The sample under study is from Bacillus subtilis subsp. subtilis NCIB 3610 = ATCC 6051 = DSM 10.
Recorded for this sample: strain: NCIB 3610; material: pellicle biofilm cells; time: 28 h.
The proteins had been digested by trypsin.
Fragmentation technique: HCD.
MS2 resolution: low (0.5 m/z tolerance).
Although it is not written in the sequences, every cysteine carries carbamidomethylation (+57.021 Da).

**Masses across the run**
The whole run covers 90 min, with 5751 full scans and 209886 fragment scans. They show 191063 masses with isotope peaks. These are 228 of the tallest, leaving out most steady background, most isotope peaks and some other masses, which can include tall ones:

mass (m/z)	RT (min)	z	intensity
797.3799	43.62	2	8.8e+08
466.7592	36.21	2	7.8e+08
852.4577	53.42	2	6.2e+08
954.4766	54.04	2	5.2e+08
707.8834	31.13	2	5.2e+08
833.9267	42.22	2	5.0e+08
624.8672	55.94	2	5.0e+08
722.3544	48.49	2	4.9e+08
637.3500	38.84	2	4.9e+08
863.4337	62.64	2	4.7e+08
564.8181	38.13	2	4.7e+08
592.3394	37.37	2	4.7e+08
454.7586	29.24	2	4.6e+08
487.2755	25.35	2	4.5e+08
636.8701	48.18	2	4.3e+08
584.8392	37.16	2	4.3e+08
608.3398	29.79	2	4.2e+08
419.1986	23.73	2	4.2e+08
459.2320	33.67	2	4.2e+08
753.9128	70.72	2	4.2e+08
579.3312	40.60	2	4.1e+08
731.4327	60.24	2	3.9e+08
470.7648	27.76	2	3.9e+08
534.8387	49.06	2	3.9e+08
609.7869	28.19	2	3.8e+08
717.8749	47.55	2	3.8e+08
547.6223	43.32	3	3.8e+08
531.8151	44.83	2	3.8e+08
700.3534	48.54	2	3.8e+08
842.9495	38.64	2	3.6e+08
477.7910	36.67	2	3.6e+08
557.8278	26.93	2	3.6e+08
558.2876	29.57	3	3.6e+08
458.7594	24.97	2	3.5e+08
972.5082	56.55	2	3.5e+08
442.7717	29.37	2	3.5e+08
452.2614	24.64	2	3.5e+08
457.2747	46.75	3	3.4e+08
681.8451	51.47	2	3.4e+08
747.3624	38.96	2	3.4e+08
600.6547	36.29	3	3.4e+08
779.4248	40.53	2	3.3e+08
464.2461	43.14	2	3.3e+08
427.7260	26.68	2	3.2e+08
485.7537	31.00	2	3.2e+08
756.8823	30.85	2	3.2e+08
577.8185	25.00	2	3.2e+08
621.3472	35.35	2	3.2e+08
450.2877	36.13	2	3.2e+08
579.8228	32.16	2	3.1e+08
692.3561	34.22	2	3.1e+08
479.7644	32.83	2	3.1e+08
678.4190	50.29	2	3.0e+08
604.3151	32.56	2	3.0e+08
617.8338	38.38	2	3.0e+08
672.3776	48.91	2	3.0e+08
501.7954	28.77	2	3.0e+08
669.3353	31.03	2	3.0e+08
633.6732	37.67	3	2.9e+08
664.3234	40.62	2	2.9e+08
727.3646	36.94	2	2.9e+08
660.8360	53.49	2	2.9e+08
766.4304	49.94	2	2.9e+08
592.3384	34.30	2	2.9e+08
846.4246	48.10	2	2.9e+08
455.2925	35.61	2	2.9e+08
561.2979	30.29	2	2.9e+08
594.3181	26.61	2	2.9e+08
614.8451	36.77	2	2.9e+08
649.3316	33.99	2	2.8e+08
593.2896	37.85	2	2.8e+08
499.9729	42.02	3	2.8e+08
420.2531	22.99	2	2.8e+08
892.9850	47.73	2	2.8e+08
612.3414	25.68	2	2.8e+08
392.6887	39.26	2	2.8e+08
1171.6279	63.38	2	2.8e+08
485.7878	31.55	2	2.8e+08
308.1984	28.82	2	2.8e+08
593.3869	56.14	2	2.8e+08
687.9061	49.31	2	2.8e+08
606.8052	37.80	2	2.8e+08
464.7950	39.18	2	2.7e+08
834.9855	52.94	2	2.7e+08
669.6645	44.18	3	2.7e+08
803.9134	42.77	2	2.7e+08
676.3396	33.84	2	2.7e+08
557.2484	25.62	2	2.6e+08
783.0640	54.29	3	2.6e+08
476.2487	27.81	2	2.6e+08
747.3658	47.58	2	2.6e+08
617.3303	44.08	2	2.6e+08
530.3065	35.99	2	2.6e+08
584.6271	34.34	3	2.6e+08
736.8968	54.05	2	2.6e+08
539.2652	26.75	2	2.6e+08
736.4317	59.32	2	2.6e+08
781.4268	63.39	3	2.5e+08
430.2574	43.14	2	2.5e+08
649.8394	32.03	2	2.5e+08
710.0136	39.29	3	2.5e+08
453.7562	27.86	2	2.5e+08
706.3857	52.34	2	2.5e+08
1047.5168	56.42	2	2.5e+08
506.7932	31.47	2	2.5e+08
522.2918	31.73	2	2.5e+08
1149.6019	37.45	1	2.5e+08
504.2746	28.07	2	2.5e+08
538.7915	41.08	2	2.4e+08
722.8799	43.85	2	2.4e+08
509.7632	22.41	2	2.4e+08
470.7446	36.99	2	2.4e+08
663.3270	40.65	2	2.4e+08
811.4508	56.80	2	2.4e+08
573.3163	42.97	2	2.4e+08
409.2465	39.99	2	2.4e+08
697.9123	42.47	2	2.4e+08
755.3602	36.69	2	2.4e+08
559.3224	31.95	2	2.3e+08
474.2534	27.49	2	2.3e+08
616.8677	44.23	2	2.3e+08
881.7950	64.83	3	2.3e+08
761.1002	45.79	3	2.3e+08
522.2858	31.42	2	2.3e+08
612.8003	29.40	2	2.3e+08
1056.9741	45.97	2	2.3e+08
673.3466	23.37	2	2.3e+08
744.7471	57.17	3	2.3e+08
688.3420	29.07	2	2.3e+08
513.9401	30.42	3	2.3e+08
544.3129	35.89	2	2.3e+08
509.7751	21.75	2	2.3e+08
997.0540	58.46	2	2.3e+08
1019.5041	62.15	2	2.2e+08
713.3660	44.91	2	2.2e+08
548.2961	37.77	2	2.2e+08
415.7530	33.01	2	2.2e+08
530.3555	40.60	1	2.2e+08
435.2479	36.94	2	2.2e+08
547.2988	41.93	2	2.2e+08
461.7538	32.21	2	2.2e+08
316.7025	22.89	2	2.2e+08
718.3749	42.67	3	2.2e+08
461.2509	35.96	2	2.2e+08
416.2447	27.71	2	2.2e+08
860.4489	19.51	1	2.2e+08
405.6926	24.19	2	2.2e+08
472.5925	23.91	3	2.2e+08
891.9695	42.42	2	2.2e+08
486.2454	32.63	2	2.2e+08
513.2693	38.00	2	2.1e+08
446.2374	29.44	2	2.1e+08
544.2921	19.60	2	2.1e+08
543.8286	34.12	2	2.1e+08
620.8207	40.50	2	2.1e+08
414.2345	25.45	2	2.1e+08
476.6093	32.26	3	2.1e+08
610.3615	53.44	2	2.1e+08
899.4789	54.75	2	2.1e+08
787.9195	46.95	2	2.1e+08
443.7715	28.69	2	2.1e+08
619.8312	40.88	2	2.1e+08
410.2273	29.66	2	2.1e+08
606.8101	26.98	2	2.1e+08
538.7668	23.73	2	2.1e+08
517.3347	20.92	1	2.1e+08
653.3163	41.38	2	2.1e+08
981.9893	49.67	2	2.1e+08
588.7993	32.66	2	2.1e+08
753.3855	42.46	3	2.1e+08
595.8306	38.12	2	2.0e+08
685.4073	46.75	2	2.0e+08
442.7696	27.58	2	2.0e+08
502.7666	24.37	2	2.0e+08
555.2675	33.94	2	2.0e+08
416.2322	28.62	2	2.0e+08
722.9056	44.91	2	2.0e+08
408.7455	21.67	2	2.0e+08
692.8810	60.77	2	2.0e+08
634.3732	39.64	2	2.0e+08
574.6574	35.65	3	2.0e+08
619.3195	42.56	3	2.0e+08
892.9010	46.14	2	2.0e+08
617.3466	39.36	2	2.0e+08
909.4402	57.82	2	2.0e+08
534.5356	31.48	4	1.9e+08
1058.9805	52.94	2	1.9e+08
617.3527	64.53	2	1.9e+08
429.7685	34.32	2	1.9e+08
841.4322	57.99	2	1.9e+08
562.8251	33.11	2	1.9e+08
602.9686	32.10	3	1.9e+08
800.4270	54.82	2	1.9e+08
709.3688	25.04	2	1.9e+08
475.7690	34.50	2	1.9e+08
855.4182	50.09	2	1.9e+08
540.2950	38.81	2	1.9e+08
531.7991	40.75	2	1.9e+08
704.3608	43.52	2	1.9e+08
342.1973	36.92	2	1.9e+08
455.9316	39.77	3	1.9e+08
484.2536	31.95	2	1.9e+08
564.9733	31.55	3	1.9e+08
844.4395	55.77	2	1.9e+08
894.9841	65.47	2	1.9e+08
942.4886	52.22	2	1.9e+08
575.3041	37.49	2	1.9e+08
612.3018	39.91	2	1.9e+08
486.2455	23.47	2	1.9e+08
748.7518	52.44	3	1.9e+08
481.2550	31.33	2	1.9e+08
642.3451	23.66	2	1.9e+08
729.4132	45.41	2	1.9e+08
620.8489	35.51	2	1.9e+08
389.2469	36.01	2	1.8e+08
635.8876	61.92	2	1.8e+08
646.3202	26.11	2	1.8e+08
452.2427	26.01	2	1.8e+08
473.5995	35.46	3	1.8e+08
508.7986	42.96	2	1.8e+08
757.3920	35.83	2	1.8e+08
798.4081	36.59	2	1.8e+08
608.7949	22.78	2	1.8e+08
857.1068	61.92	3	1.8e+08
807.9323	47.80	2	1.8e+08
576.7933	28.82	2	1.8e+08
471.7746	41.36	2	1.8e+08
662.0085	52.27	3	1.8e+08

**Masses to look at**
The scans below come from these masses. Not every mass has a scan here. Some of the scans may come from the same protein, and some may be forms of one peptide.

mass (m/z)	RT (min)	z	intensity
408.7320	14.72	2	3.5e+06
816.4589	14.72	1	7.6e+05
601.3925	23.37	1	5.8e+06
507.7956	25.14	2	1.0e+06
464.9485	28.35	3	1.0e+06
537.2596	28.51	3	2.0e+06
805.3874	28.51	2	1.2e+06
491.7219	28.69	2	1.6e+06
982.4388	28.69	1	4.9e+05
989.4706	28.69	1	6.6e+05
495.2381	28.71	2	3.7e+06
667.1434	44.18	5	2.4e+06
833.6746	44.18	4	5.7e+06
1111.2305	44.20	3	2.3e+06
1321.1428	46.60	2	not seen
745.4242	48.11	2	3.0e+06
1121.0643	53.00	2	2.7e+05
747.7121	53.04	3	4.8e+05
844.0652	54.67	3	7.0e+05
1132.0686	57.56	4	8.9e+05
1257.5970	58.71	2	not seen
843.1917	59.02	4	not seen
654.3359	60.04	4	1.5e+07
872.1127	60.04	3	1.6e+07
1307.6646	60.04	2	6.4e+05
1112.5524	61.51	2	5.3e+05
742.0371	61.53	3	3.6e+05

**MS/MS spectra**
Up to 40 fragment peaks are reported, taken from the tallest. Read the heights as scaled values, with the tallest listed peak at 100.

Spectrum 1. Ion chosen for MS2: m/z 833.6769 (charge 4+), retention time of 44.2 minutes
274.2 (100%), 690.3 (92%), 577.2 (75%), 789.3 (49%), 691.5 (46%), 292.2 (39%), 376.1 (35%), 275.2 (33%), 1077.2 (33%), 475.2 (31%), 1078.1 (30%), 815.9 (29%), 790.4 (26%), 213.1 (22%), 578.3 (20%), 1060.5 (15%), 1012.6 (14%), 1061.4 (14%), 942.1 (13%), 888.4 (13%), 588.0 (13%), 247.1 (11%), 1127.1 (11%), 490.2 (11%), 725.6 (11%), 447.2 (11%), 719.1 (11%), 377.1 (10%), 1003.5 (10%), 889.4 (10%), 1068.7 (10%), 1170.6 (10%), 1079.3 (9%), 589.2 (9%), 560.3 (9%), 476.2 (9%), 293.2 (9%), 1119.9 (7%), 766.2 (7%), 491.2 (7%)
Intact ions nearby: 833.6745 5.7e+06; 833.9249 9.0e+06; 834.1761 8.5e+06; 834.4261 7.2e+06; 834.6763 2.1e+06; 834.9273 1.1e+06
Call: YKPDYVINTGSAGGFHHTLNVGDVVISTDVR
Posterior probability: 0.90
Other candidates: n/a
From: 5'-methylthioadenosine/S-adenosylhomocysteine nucleosidase (mtnN, O32028)
Peaks accounted for:
y2	274.2
y4	490.2
y5	577.2
y6	690.3
y7	789.3
y8	888.4
y9	1003.5
y10	1060.5
y16+++	588.0
y22++	1119.9
y23++	1170.6
b2	292.2
b6	766.2
y5-NH3	560.3
y5 iso1	578.3
y6 iso1	691.5
y7 iso1	790.4

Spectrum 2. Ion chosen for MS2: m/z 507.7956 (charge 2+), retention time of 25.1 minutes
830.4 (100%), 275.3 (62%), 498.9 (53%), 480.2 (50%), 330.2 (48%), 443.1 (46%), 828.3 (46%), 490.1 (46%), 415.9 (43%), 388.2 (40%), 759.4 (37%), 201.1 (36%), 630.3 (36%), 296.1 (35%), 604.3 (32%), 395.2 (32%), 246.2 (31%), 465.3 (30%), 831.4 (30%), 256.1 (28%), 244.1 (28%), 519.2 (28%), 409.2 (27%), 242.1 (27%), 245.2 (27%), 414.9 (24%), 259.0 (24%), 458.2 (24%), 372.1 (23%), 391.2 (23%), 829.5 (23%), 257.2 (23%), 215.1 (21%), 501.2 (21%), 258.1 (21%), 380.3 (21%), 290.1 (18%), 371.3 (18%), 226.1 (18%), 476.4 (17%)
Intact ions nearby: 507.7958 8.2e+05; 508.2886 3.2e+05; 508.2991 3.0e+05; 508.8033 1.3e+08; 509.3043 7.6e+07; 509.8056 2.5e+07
Call: RVEEVRAR
Posterior probability: 0.45
Other candidates: anything else (confidence 0.55)
From: 5'-methylthioadenosine/S-adenosylhomocysteine nucleosidase (mtnN, O32028), if the peptide is right
Peaks accounted for:
y2	246.2
y4	501.2
y5	630.3
y6	759.4
y6++	380.3
b2	256.1
precursor-H2O++	498.9

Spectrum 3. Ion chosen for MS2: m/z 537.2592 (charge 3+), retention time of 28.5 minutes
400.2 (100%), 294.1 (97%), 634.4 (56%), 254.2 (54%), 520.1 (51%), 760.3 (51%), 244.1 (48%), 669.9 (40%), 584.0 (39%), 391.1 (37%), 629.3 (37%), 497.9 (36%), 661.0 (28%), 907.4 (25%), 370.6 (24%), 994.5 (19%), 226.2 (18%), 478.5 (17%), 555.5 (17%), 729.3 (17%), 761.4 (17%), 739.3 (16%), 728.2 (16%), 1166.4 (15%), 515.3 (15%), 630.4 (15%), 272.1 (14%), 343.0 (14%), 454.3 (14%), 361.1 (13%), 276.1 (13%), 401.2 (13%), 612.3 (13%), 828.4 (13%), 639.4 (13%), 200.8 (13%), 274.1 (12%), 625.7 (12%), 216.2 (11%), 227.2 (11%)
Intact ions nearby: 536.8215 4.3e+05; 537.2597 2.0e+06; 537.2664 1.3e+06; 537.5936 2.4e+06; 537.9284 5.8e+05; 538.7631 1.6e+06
Call: GTIATGDSFMNDPKR
Posterior probability: 0.99
Other candidates: n/a
From: 5'-methylthioadenosine/S-adenosylhomocysteine nucleosidase (mtnN, O32028)
Peaks accounted for:
y3	400.2
y3++	200.8
y4	515.3
y5	629.3
y6	760.3
y7	907.4
y7++	454.3
y8	994.5
y8++	497.9
y9++	555.5
y9+++	370.6
y10	1166.4
y10++	584.0
y11++	634.4
y12++	669.9
b3	272.1
y5-NH3	612.3
y12-H2O++	661.0
b3-H2O	254.2
a3	244.1
y11-NH3++ or y11-H2O++	625.7
y3 iso1	401.2
y5 iso1	630.4
y6 iso1	761.4

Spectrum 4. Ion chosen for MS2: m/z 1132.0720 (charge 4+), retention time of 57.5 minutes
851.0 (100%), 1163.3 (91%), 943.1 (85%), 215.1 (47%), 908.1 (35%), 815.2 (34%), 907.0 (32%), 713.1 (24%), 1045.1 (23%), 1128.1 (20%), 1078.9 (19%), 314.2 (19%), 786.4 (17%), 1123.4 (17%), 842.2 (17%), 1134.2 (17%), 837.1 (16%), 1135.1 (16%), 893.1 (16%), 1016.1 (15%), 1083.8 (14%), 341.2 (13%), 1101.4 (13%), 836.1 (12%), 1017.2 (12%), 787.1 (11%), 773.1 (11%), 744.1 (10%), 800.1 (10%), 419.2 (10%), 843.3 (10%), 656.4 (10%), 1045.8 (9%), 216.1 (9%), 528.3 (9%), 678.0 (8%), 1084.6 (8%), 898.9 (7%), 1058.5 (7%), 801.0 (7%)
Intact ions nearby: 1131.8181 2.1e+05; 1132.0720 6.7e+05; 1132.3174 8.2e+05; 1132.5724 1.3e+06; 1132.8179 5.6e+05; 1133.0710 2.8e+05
Call: unidentified

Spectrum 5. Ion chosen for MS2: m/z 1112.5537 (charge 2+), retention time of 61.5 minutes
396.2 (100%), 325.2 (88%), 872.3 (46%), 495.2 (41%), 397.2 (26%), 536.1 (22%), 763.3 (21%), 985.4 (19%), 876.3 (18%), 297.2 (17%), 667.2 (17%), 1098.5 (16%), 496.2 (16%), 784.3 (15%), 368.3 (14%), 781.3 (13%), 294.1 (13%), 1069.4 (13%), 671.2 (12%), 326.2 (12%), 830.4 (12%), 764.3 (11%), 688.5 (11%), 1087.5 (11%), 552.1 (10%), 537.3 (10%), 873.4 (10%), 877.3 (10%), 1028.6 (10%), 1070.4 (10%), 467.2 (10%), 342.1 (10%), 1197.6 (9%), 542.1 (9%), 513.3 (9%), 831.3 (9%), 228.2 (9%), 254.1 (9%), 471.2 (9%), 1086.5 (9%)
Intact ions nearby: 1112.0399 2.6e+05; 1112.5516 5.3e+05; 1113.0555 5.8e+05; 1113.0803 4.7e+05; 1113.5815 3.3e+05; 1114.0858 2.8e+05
Call: [-17.0265]-QAAAAVGQTLLMQQYMNQFK
Posterior probability: 0.99
Other candidates: n/a
From: Glutamate 5-kinase 1 (proB, P39820)
Peaks accounted for:
y2	294.1
y4	536.1
y5	667.2
y6	830.4
y8	1086.5
b3	254.1
b4	325.2
b5	396.2
b6	495.2
b7	552.1
b9	781.3
y8-NH3	1069.4
b9-H2O	763.3
a4	297.2
a5	368.3
a6	467.2
b5 iso1	397.2
b6 iso1	496.2
y4 iso1	537.3
y8-NH3 iso1	1070.4

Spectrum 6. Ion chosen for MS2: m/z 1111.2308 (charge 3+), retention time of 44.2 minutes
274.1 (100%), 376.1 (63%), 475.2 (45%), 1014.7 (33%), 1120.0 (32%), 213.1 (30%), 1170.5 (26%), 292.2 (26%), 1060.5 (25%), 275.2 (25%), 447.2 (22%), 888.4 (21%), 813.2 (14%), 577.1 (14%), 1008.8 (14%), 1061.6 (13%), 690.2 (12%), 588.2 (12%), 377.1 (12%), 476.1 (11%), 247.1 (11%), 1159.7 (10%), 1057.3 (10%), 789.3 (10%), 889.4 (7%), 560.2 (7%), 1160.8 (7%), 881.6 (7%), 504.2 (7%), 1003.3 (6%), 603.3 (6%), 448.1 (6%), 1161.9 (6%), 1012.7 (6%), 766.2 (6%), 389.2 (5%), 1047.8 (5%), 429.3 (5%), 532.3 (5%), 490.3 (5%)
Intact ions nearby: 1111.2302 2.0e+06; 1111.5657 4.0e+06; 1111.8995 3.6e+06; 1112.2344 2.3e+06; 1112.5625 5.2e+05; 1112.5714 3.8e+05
Same neutral mass as scan 1, at another charge and at about the same time. The peaks in common include scan 1's y5, y6, y7, y8, y10, y16+++, y22++ and y23++.
Call: YKPDYVINTGSAGGFHHTLNVGDVVISTDVR
Posterior probability: 0.99
Other candidates: n/a
From: 5'-methylthioadenosine/S-adenosylhomocysteine nucleosidase (mtnN, O32028)
Peaks accounted for:
y2	274.1
y4	490.3
y5	577.1
y6	690.2
y7	789.3
y8	888.4
y10	1060.5
y11	1159.7
y15++	813.2
y16+++	588.2
y20++	1047.8
y22++	1120.0
y23++	1170.5
b2	292.2
b4	504.2
b6	766.2
y5-NH3	560.2
y8 iso1	889.4
y10 iso1	1061.6
y11 iso1	1160.8

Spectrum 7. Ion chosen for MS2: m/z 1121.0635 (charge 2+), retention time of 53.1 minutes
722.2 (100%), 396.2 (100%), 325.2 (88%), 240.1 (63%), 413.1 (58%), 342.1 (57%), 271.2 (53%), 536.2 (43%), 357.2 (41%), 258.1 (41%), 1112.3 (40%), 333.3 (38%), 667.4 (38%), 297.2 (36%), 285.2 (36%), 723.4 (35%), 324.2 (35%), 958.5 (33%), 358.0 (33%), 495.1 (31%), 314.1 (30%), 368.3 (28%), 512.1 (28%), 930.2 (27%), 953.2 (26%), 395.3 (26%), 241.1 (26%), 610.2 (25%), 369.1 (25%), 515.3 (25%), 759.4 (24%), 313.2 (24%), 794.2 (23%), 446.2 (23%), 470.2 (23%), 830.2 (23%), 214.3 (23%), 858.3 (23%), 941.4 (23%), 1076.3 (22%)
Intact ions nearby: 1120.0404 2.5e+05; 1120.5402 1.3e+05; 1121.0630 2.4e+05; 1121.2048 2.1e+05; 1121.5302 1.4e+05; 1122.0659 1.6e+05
Against scan 5, the neutral mass is about 17.02 Da heavier. The peaks in common include scan 5's y4, y5 and y6. Moved by the same mass: that scan's b3 to 271.2, b4 to 342.1, b5 to 413.1, b6 to 512.1.
Call: QAAAAVGQTLLMQQYMNQFK
Posterior probability: 0.90
Other candidates: n/a
From: Glutamate 5-kinase 1 (proB, P39820)
Peaks accounted for:
y4	536.2
y5	667.4
y6	830.2
y7	958.5
y11++	722.2
b3	271.2
b4	342.1
b5	413.1
b6	512.1
b4-H2O	324.2
b4-NH3	325.2
b5-H2O	395.3
b5-NH3	396.2
b6-NH3	495.1
y7-NH3 or y16-H2O++	941.4
precursor-H2O++	1112.3

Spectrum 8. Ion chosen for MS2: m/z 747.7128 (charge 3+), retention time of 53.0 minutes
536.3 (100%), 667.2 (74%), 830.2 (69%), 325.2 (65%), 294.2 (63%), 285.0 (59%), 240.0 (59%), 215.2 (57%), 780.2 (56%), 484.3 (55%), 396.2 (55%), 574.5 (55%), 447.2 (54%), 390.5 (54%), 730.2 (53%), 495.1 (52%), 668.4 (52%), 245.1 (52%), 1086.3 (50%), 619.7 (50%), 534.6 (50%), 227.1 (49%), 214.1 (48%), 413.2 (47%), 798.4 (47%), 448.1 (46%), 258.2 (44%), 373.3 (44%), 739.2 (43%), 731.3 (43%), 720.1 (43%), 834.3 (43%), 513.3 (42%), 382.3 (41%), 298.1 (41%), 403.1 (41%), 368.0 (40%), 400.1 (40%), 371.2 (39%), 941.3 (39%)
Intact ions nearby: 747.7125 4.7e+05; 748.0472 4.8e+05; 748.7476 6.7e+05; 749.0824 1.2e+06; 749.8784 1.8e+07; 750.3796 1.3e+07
The same neutral mass as scan 7, at another charge and at about the same time. Recurring here: scan 7's b5, y4 and y5.
Call: QAAAAVGQTLLMQQYMNQFK
Posterior probability: 0.90
Other candidates: n/a
From: Glutamate 5-kinase 1 (proB, P39820)
Peaks accounted for:
y2	294.2
y4	536.3
y5	667.2
b5	413.2
b9	798.4
b11++	513.3

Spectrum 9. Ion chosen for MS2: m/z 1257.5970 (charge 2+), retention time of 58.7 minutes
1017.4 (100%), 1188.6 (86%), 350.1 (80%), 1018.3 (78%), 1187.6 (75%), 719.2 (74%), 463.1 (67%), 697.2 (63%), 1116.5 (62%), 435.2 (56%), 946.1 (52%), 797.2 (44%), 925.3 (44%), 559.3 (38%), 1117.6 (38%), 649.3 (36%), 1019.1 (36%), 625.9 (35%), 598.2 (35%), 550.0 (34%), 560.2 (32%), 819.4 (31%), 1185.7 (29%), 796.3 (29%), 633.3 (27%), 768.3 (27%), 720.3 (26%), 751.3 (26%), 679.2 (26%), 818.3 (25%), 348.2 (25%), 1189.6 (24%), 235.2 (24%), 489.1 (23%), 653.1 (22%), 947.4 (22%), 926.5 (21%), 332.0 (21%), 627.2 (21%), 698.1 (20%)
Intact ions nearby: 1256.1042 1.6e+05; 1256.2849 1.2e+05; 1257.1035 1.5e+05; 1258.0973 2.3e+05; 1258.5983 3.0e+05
Call: FSDLYAVEMEAAAVAQVCHQFK
Posterior probability: 0.99
Other candidates: n/a
From: 5'-methylthioadenosine/S-adenosylhomocysteine nucleosidase (mtnN, O32028)
Peaks accounted for:
y4	559.3
y5	719.2
y6	818.3
y8	1017.4
y9	1116.5
y10	1187.6
b2	235.2
b3	350.1
b4	463.1
b6	697.2
b7	796.3
b8	925.3
b3-H2O	332.0
b6-H2O	679.2
a4	435.2
a5	598.2
a7	768.3
b6 iso1	698.1
y5 iso1	720.3
y8 iso1	1018.3
y9 iso1	1117.6

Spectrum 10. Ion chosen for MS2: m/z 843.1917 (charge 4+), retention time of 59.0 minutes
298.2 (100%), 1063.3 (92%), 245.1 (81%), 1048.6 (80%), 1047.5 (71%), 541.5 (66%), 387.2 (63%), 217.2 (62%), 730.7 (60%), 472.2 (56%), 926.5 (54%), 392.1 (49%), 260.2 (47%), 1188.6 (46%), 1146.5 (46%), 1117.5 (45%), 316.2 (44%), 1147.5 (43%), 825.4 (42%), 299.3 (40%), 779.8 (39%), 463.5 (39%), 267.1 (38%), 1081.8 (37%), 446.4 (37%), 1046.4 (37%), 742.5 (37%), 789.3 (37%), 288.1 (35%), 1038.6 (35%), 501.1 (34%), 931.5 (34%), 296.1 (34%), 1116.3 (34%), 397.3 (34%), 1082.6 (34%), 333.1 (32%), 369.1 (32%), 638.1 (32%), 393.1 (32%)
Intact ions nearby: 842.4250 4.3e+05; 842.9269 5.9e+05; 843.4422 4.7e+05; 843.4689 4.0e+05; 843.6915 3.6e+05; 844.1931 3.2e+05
Call: ALSDIAGKESHVSFDQFLEQAAVHSTELVLK
Posterior probability: 0.60
Other candidates: anything else (confidence 0.40)
From: 5'-methylthioadenosine/S-adenosylhomocysteine nucleosidase (mtnN, O32028), if the peptide is right
Peaks accounted for:
y2	260.2
y4	472.2
y7	789.3
y8	926.5
y19++	1081.8
b4	387.2
b15++	779.8

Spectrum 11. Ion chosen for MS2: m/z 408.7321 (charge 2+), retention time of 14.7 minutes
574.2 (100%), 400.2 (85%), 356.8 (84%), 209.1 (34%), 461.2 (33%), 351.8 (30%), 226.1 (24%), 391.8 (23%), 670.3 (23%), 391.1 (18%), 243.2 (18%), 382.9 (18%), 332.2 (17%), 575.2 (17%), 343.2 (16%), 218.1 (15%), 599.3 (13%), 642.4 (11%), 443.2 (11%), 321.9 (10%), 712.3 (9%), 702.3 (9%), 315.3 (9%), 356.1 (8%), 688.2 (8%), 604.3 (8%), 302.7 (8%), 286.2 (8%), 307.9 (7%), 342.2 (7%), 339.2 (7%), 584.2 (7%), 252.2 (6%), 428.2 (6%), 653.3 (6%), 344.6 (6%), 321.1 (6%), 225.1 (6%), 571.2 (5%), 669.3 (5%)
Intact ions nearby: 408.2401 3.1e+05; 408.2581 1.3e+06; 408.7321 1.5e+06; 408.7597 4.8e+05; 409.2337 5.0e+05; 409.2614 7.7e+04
Call: NKLENAK
Posterior probability: 0.99
Other candidates: n/a
From: 5'-methylthioadenosine/S-adenosylhomocysteine nucleosidase (mtnN, O32028)
Peaks accounted for:
y2	218.1
y3	332.2
y4	461.2
y5	574.2
y6	702.3
y6++	351.8
b2	243.2
b3	356.1
b5	599.3
b6	670.3
y4-H2O	443.2
b2-H2O	225.1
b2-NH3	226.1
b3-NH3	339.2
b6-NH3	653.3
a5	571.2
y5 iso1	575.2

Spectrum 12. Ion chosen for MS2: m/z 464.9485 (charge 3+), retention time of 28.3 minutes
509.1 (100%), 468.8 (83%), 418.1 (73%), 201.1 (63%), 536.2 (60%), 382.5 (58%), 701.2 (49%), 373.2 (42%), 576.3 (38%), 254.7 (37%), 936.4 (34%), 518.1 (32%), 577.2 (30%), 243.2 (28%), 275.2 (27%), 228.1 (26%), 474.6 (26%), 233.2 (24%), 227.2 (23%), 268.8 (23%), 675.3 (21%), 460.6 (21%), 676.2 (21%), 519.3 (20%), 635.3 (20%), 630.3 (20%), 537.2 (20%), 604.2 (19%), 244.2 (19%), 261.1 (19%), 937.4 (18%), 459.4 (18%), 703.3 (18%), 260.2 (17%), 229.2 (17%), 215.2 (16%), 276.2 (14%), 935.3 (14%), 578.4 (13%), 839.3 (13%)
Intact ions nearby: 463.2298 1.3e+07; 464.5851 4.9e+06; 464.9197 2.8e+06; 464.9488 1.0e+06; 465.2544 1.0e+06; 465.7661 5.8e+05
Call: IREHVQAISVLK
Posterior probability: 0.99
Other candidates: n/a
From: Glutamate 5-kinase 1 (proB, P39820)
Peaks accounted for:
y2	260.2
y6	630.3
b4	536.2
b4++	268.8
b5	635.3
b6++	382.5
b7++	418.1
b8++	474.6
b9++	518.1
y2-NH3	243.2
b4 iso1	537.2

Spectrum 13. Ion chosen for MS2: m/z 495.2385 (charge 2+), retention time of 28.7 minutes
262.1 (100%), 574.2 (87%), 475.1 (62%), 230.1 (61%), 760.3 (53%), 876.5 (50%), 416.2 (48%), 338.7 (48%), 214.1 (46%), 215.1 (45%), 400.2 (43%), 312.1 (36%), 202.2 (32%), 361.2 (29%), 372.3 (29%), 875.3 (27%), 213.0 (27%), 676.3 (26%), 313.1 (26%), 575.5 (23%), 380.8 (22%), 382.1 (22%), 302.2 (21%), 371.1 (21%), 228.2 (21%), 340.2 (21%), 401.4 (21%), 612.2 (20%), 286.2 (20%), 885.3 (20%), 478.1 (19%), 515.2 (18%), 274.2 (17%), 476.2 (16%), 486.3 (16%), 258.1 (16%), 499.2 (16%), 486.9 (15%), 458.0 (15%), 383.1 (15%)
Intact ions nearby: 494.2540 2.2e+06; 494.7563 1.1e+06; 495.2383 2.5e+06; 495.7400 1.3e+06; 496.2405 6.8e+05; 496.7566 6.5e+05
Call: NDWVNVKD
Posterior probability: 0.99
Other candidates: n/a
From: Glutamate 5-kinase 1 (proB, P39820)
Peaks accounted for:
y2	262.1
y3	361.2
y4	475.1
y5	574.2
y6	760.3
y6++	380.8
y7	875.3
b2	230.1
b3	416.2
b4	515.2
b2-NH3	213.0
b5-NH3	612.2
a2	202.2
precursor-H2O++	486.3
y4 iso1	476.2

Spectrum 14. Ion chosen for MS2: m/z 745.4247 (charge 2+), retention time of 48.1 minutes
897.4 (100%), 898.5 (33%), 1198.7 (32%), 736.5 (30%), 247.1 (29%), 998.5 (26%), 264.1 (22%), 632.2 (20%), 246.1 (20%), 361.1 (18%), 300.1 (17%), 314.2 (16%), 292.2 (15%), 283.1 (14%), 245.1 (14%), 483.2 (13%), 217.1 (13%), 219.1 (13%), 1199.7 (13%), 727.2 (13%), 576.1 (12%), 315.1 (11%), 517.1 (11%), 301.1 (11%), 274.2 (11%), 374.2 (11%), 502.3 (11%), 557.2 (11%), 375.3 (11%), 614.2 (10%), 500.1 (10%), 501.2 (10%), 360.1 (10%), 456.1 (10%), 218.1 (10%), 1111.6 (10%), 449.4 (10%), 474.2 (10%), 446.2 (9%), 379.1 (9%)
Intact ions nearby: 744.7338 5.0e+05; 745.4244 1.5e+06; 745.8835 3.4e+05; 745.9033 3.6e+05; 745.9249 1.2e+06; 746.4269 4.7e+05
Call: QYSLTPGQILLTR
Posterior probability: 0.90
Other candidates: n/a
From: Glutamate 5-kinase 1 (proB, P39820)
Peaks accounted for:
y4	502.3
y8	897.4
y8++	449.4
y9	998.5
y10	1111.6
y11	1198.7
b2	292.2
b3	379.1
b2-H2O	274.2
b3-H2O	361.1
b4-H2O	474.2
b5-NH3	576.1
a2	264.1
precursor-H2O++	736.5
y8 iso1	898.5
y11 iso1	1199.7

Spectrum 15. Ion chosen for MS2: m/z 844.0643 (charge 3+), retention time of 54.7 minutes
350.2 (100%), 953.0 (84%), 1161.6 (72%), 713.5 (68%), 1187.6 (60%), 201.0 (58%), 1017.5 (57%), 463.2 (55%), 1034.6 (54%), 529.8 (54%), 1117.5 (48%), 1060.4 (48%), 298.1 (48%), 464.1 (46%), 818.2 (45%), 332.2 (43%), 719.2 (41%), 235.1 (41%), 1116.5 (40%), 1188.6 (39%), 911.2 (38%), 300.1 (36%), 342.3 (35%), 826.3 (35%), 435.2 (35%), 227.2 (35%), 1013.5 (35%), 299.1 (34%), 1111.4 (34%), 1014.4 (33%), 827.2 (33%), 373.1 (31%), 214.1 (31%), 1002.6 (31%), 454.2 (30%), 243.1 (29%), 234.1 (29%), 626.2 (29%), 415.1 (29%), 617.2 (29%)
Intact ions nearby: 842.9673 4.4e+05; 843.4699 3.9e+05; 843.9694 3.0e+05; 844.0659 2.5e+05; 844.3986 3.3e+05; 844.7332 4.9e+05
Compared with scan 9, the neutral mass is about 15.99 Da heavier. The peaks in common include scan 9's b2, b3, b4, y5, y6, y8, y9 and y10.
Call: FSDLYAVEM[+15.9949]EAAAVAQVCHQFK
Posterior probability: 0.90
Other candidates: n/a
From: 5'-methylthioadenosine/S-adenosylhomocysteine nucleosidase (mtnN, O32028)
Peaks accounted for:
y5	719.2
y6	818.2
y8	1017.5
y9	1116.5
y10	1187.6
y17++	953.0
y18++	1034.6
b2	235.1
b3	350.2
b4	463.2
b5	626.2
y10 iso1	1188.6

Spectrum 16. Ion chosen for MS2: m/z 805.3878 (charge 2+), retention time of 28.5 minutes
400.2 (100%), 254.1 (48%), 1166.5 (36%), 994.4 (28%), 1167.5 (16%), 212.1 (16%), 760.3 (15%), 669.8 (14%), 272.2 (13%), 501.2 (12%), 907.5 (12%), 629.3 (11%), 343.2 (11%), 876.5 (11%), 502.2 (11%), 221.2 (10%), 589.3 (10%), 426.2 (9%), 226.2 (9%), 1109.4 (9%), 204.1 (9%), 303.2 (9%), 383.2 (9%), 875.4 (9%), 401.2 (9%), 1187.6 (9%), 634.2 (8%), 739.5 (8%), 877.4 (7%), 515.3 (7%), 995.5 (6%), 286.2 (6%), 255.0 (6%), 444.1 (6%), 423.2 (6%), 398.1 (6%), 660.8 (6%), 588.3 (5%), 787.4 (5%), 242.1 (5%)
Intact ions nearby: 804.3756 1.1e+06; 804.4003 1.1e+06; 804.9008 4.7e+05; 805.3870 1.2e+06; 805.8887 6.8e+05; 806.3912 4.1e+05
Same neutral mass as scan 3, in a different charge state and at about the same time. Recurring here: that scan's y4, y5, y6, y7, y8, y10, y11++ and y12++.
Call: GTIATGDSFMNDPKR
Posterior probability: 0.99
Other candidates: n/a
From: 5'-methylthioadenosine/S-adenosylhomocysteine nucleosidase (mtnN, O32028)
Peaks accounted for:
y2	303.2
y3	400.2
y4	515.3
y5	629.3
y6	760.3
y7	907.5
y8	994.4
y9	1109.4
y10	1166.5
y11++	634.2
y12++	669.8
b3	272.2
b4	343.2
b5	444.1
b6	501.2
y2-NH3	286.2
y3-NH3	383.2
y12-H2O++	660.8
b3-H2O	254.1
b5-H2O	426.2
a7	588.3
y3 iso1	401.2
y8 iso1	995.5
y10 iso1	1167.5

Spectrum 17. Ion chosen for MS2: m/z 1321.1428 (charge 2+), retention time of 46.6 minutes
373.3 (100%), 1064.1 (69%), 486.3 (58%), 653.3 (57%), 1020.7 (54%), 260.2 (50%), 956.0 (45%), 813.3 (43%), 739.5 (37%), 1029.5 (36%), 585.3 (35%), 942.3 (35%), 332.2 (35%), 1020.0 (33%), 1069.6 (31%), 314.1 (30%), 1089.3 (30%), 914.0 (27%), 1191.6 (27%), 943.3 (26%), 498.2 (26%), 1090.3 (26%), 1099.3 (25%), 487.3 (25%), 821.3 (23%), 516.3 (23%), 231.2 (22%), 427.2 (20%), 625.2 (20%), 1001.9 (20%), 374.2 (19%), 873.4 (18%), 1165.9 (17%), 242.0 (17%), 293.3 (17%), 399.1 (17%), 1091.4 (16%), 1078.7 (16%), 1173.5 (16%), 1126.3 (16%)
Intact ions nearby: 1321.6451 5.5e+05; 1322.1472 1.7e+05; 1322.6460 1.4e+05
Call: TETIAHCEFTTGEYEGTEVILLK
Posterior probability: 0.99
Other candidates: n/a
From: 5'-methylthioadenosine/S-adenosylhomocysteine nucleosidase (mtnN, O32028)
Peaks accounted for:
y2	260.2
y3	373.3
y4	486.3
y5	585.3
y19++	1099.3
b2	231.2
b3	332.2
b5	516.3
b6	653.3
b7	813.3
b8	942.3
b9	1089.3
b13++	739.5
b16++	914.0
b19++	1078.7
b21++	1191.6
y2-H2O	242.0
b3-H2O	314.1
b4-H2O	427.2
b5-H2O	498.2
b10-NH3	1173.5
a6	625.2
y3 iso1	374.2
y4 iso1	487.3
b8 iso1	943.3
b9 iso1	1090.3

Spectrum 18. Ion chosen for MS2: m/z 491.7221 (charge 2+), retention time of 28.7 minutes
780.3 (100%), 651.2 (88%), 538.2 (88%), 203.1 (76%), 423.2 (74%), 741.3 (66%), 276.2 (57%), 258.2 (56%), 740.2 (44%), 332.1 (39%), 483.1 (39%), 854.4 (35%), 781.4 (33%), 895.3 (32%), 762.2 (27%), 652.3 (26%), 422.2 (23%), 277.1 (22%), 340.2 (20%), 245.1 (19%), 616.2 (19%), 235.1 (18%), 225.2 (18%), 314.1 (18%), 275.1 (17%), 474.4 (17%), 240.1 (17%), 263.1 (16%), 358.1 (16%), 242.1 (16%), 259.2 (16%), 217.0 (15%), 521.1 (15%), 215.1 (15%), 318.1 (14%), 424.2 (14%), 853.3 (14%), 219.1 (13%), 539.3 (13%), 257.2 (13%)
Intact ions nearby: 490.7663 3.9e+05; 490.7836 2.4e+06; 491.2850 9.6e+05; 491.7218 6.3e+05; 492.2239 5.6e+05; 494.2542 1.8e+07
Call: SDELDFEK
Posterior probability: 0.99
Other candidates: n/a
From: Glutamate 5-kinase 1 (proB, P39820)
Peaks accounted for:
y2	276.2
y3	423.2
y4	538.2
y5	651.2
y6	780.3
y7	895.3
b2	203.1
b3	332.1
y4-NH3	521.1
b3-H2O	314.1
y3 iso1	424.2
y4 iso1	539.3
y5 iso1	652.3
y6 iso1	781.4

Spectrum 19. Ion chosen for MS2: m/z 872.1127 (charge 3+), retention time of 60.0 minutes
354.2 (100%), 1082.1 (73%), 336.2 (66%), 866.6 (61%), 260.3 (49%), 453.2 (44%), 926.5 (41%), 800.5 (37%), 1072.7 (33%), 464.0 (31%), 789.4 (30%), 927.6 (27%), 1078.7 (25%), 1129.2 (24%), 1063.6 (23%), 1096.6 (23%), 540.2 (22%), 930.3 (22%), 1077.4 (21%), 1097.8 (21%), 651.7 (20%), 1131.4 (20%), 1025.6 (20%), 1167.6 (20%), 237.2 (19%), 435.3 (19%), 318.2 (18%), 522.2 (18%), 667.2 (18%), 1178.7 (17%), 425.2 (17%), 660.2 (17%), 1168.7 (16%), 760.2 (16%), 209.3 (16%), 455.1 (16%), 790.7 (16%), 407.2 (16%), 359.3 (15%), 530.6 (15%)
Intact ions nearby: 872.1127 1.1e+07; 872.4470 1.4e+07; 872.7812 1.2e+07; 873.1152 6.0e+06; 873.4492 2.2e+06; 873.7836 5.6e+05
Call: ESHVSFDQFLEQAAVHSTELVLK
Posterior probability: 0.99
Other candidates: n/a
From: 5'-methylthioadenosine/S-adenosylhomocysteine nucleosidase (mtnN, O32028)
Peaks accounted for:
y2	260.3
y3	359.3
y7	789.4
y8	926.5
y8++	464.0
y9	1025.6
y10	1096.6
y11	1167.6
y20++	1131.4
y21+++	800.5
b3	354.2
b4	453.2
b5	540.2
b8	930.3
b9	1077.4
b11++	660.2
y10-H2O	1078.7
b5-H2O	522.2
a4	425.2
b11-NH3++ or b11-H2O++	651.7
y8 iso1	927.6
y11 iso1	1168.7

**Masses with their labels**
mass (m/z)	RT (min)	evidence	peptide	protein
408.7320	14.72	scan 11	NKLENAK	mtnN
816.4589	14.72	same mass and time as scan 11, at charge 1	NKLENAK	mtnN
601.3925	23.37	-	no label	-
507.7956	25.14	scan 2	RVEEVRAR (only a guess)	mtnN, if the peptide is right
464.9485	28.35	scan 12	IREHVQAISVLK	proB
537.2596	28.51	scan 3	GTIATGDSFMNDPKR	mtnN
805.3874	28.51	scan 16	GTIATGDSFMNDPKR	mtnN
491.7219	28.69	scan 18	SDELDFEK	proB
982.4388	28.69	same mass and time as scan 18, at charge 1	SDELDFEK	proB
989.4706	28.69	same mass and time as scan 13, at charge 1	NDWVNVKD	proB
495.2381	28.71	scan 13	NDWVNVKD	proB
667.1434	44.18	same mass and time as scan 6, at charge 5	YKPDYVINTGSAGGFHHTLNVGDVVISTDVR	mtnN
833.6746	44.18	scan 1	YKPDYVINTGSAGGFHHTLNVGDVVISTDVR	mtnN
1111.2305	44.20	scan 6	YKPDYVINTGSAGGFHHTLNVGDVVISTDVR	mtnN
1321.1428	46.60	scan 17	TETIAHCEFTTGEYEGTEVILLK	mtnN
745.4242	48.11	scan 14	QYSLTPGQILLTR	proB
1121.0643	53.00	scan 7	QAAAAVGQTLLMQQYMNQFK	proB
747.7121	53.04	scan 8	QAAAAVGQTLLMQQYMNQFK	proB
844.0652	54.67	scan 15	FSDLYAVEM[+15.9949]EAAAVAQVCHQFK	mtnN
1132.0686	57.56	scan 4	no label	-
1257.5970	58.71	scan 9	FSDLYAVEMEAAAVAQVCHQFK	mtnN
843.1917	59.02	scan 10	ALSDIAGKESHVSFDQFLEQAAVHSTELVLK (uncertain)	mtnN, if the peptide is right
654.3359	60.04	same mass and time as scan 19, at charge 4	ESHVSFDQFLEQAAVHSTELVLK	mtnN
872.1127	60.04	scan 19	ESHVSFDQFLEQAAVHSTELVLK	mtnN
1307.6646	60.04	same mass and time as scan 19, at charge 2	ESHVSFDQFLEQAAVHSTELVLK	mtnN
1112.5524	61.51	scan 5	[-17.0265]-QAAAAVGQTLLMQQYMNQFK	proB
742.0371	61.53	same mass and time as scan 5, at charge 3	[-17.0265]-QAAAAVGQTLLMQQYMNQFK	proB

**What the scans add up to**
- Scans 1, 3, 6, 9, 11, 15, 16, 17 and 19: 6 peptides of 5'-methylthioadenosine/S-adenosylhomocysteine nucleosidase (mtnN, O32028). These scans cover residues 18-47, 66-96, 144-158, 166-187 and 203-225 of its 231 residues. Scans 2 and 10 may belong here too.
- Scans 5, 7, 8, 12, 13, 14 and 18: 5 peptides of Glutamate 5-kinase 1 (proB, P39820). These scans cover residues 27-38, 72-104, 343-350 and 358-365 of its 365 residues.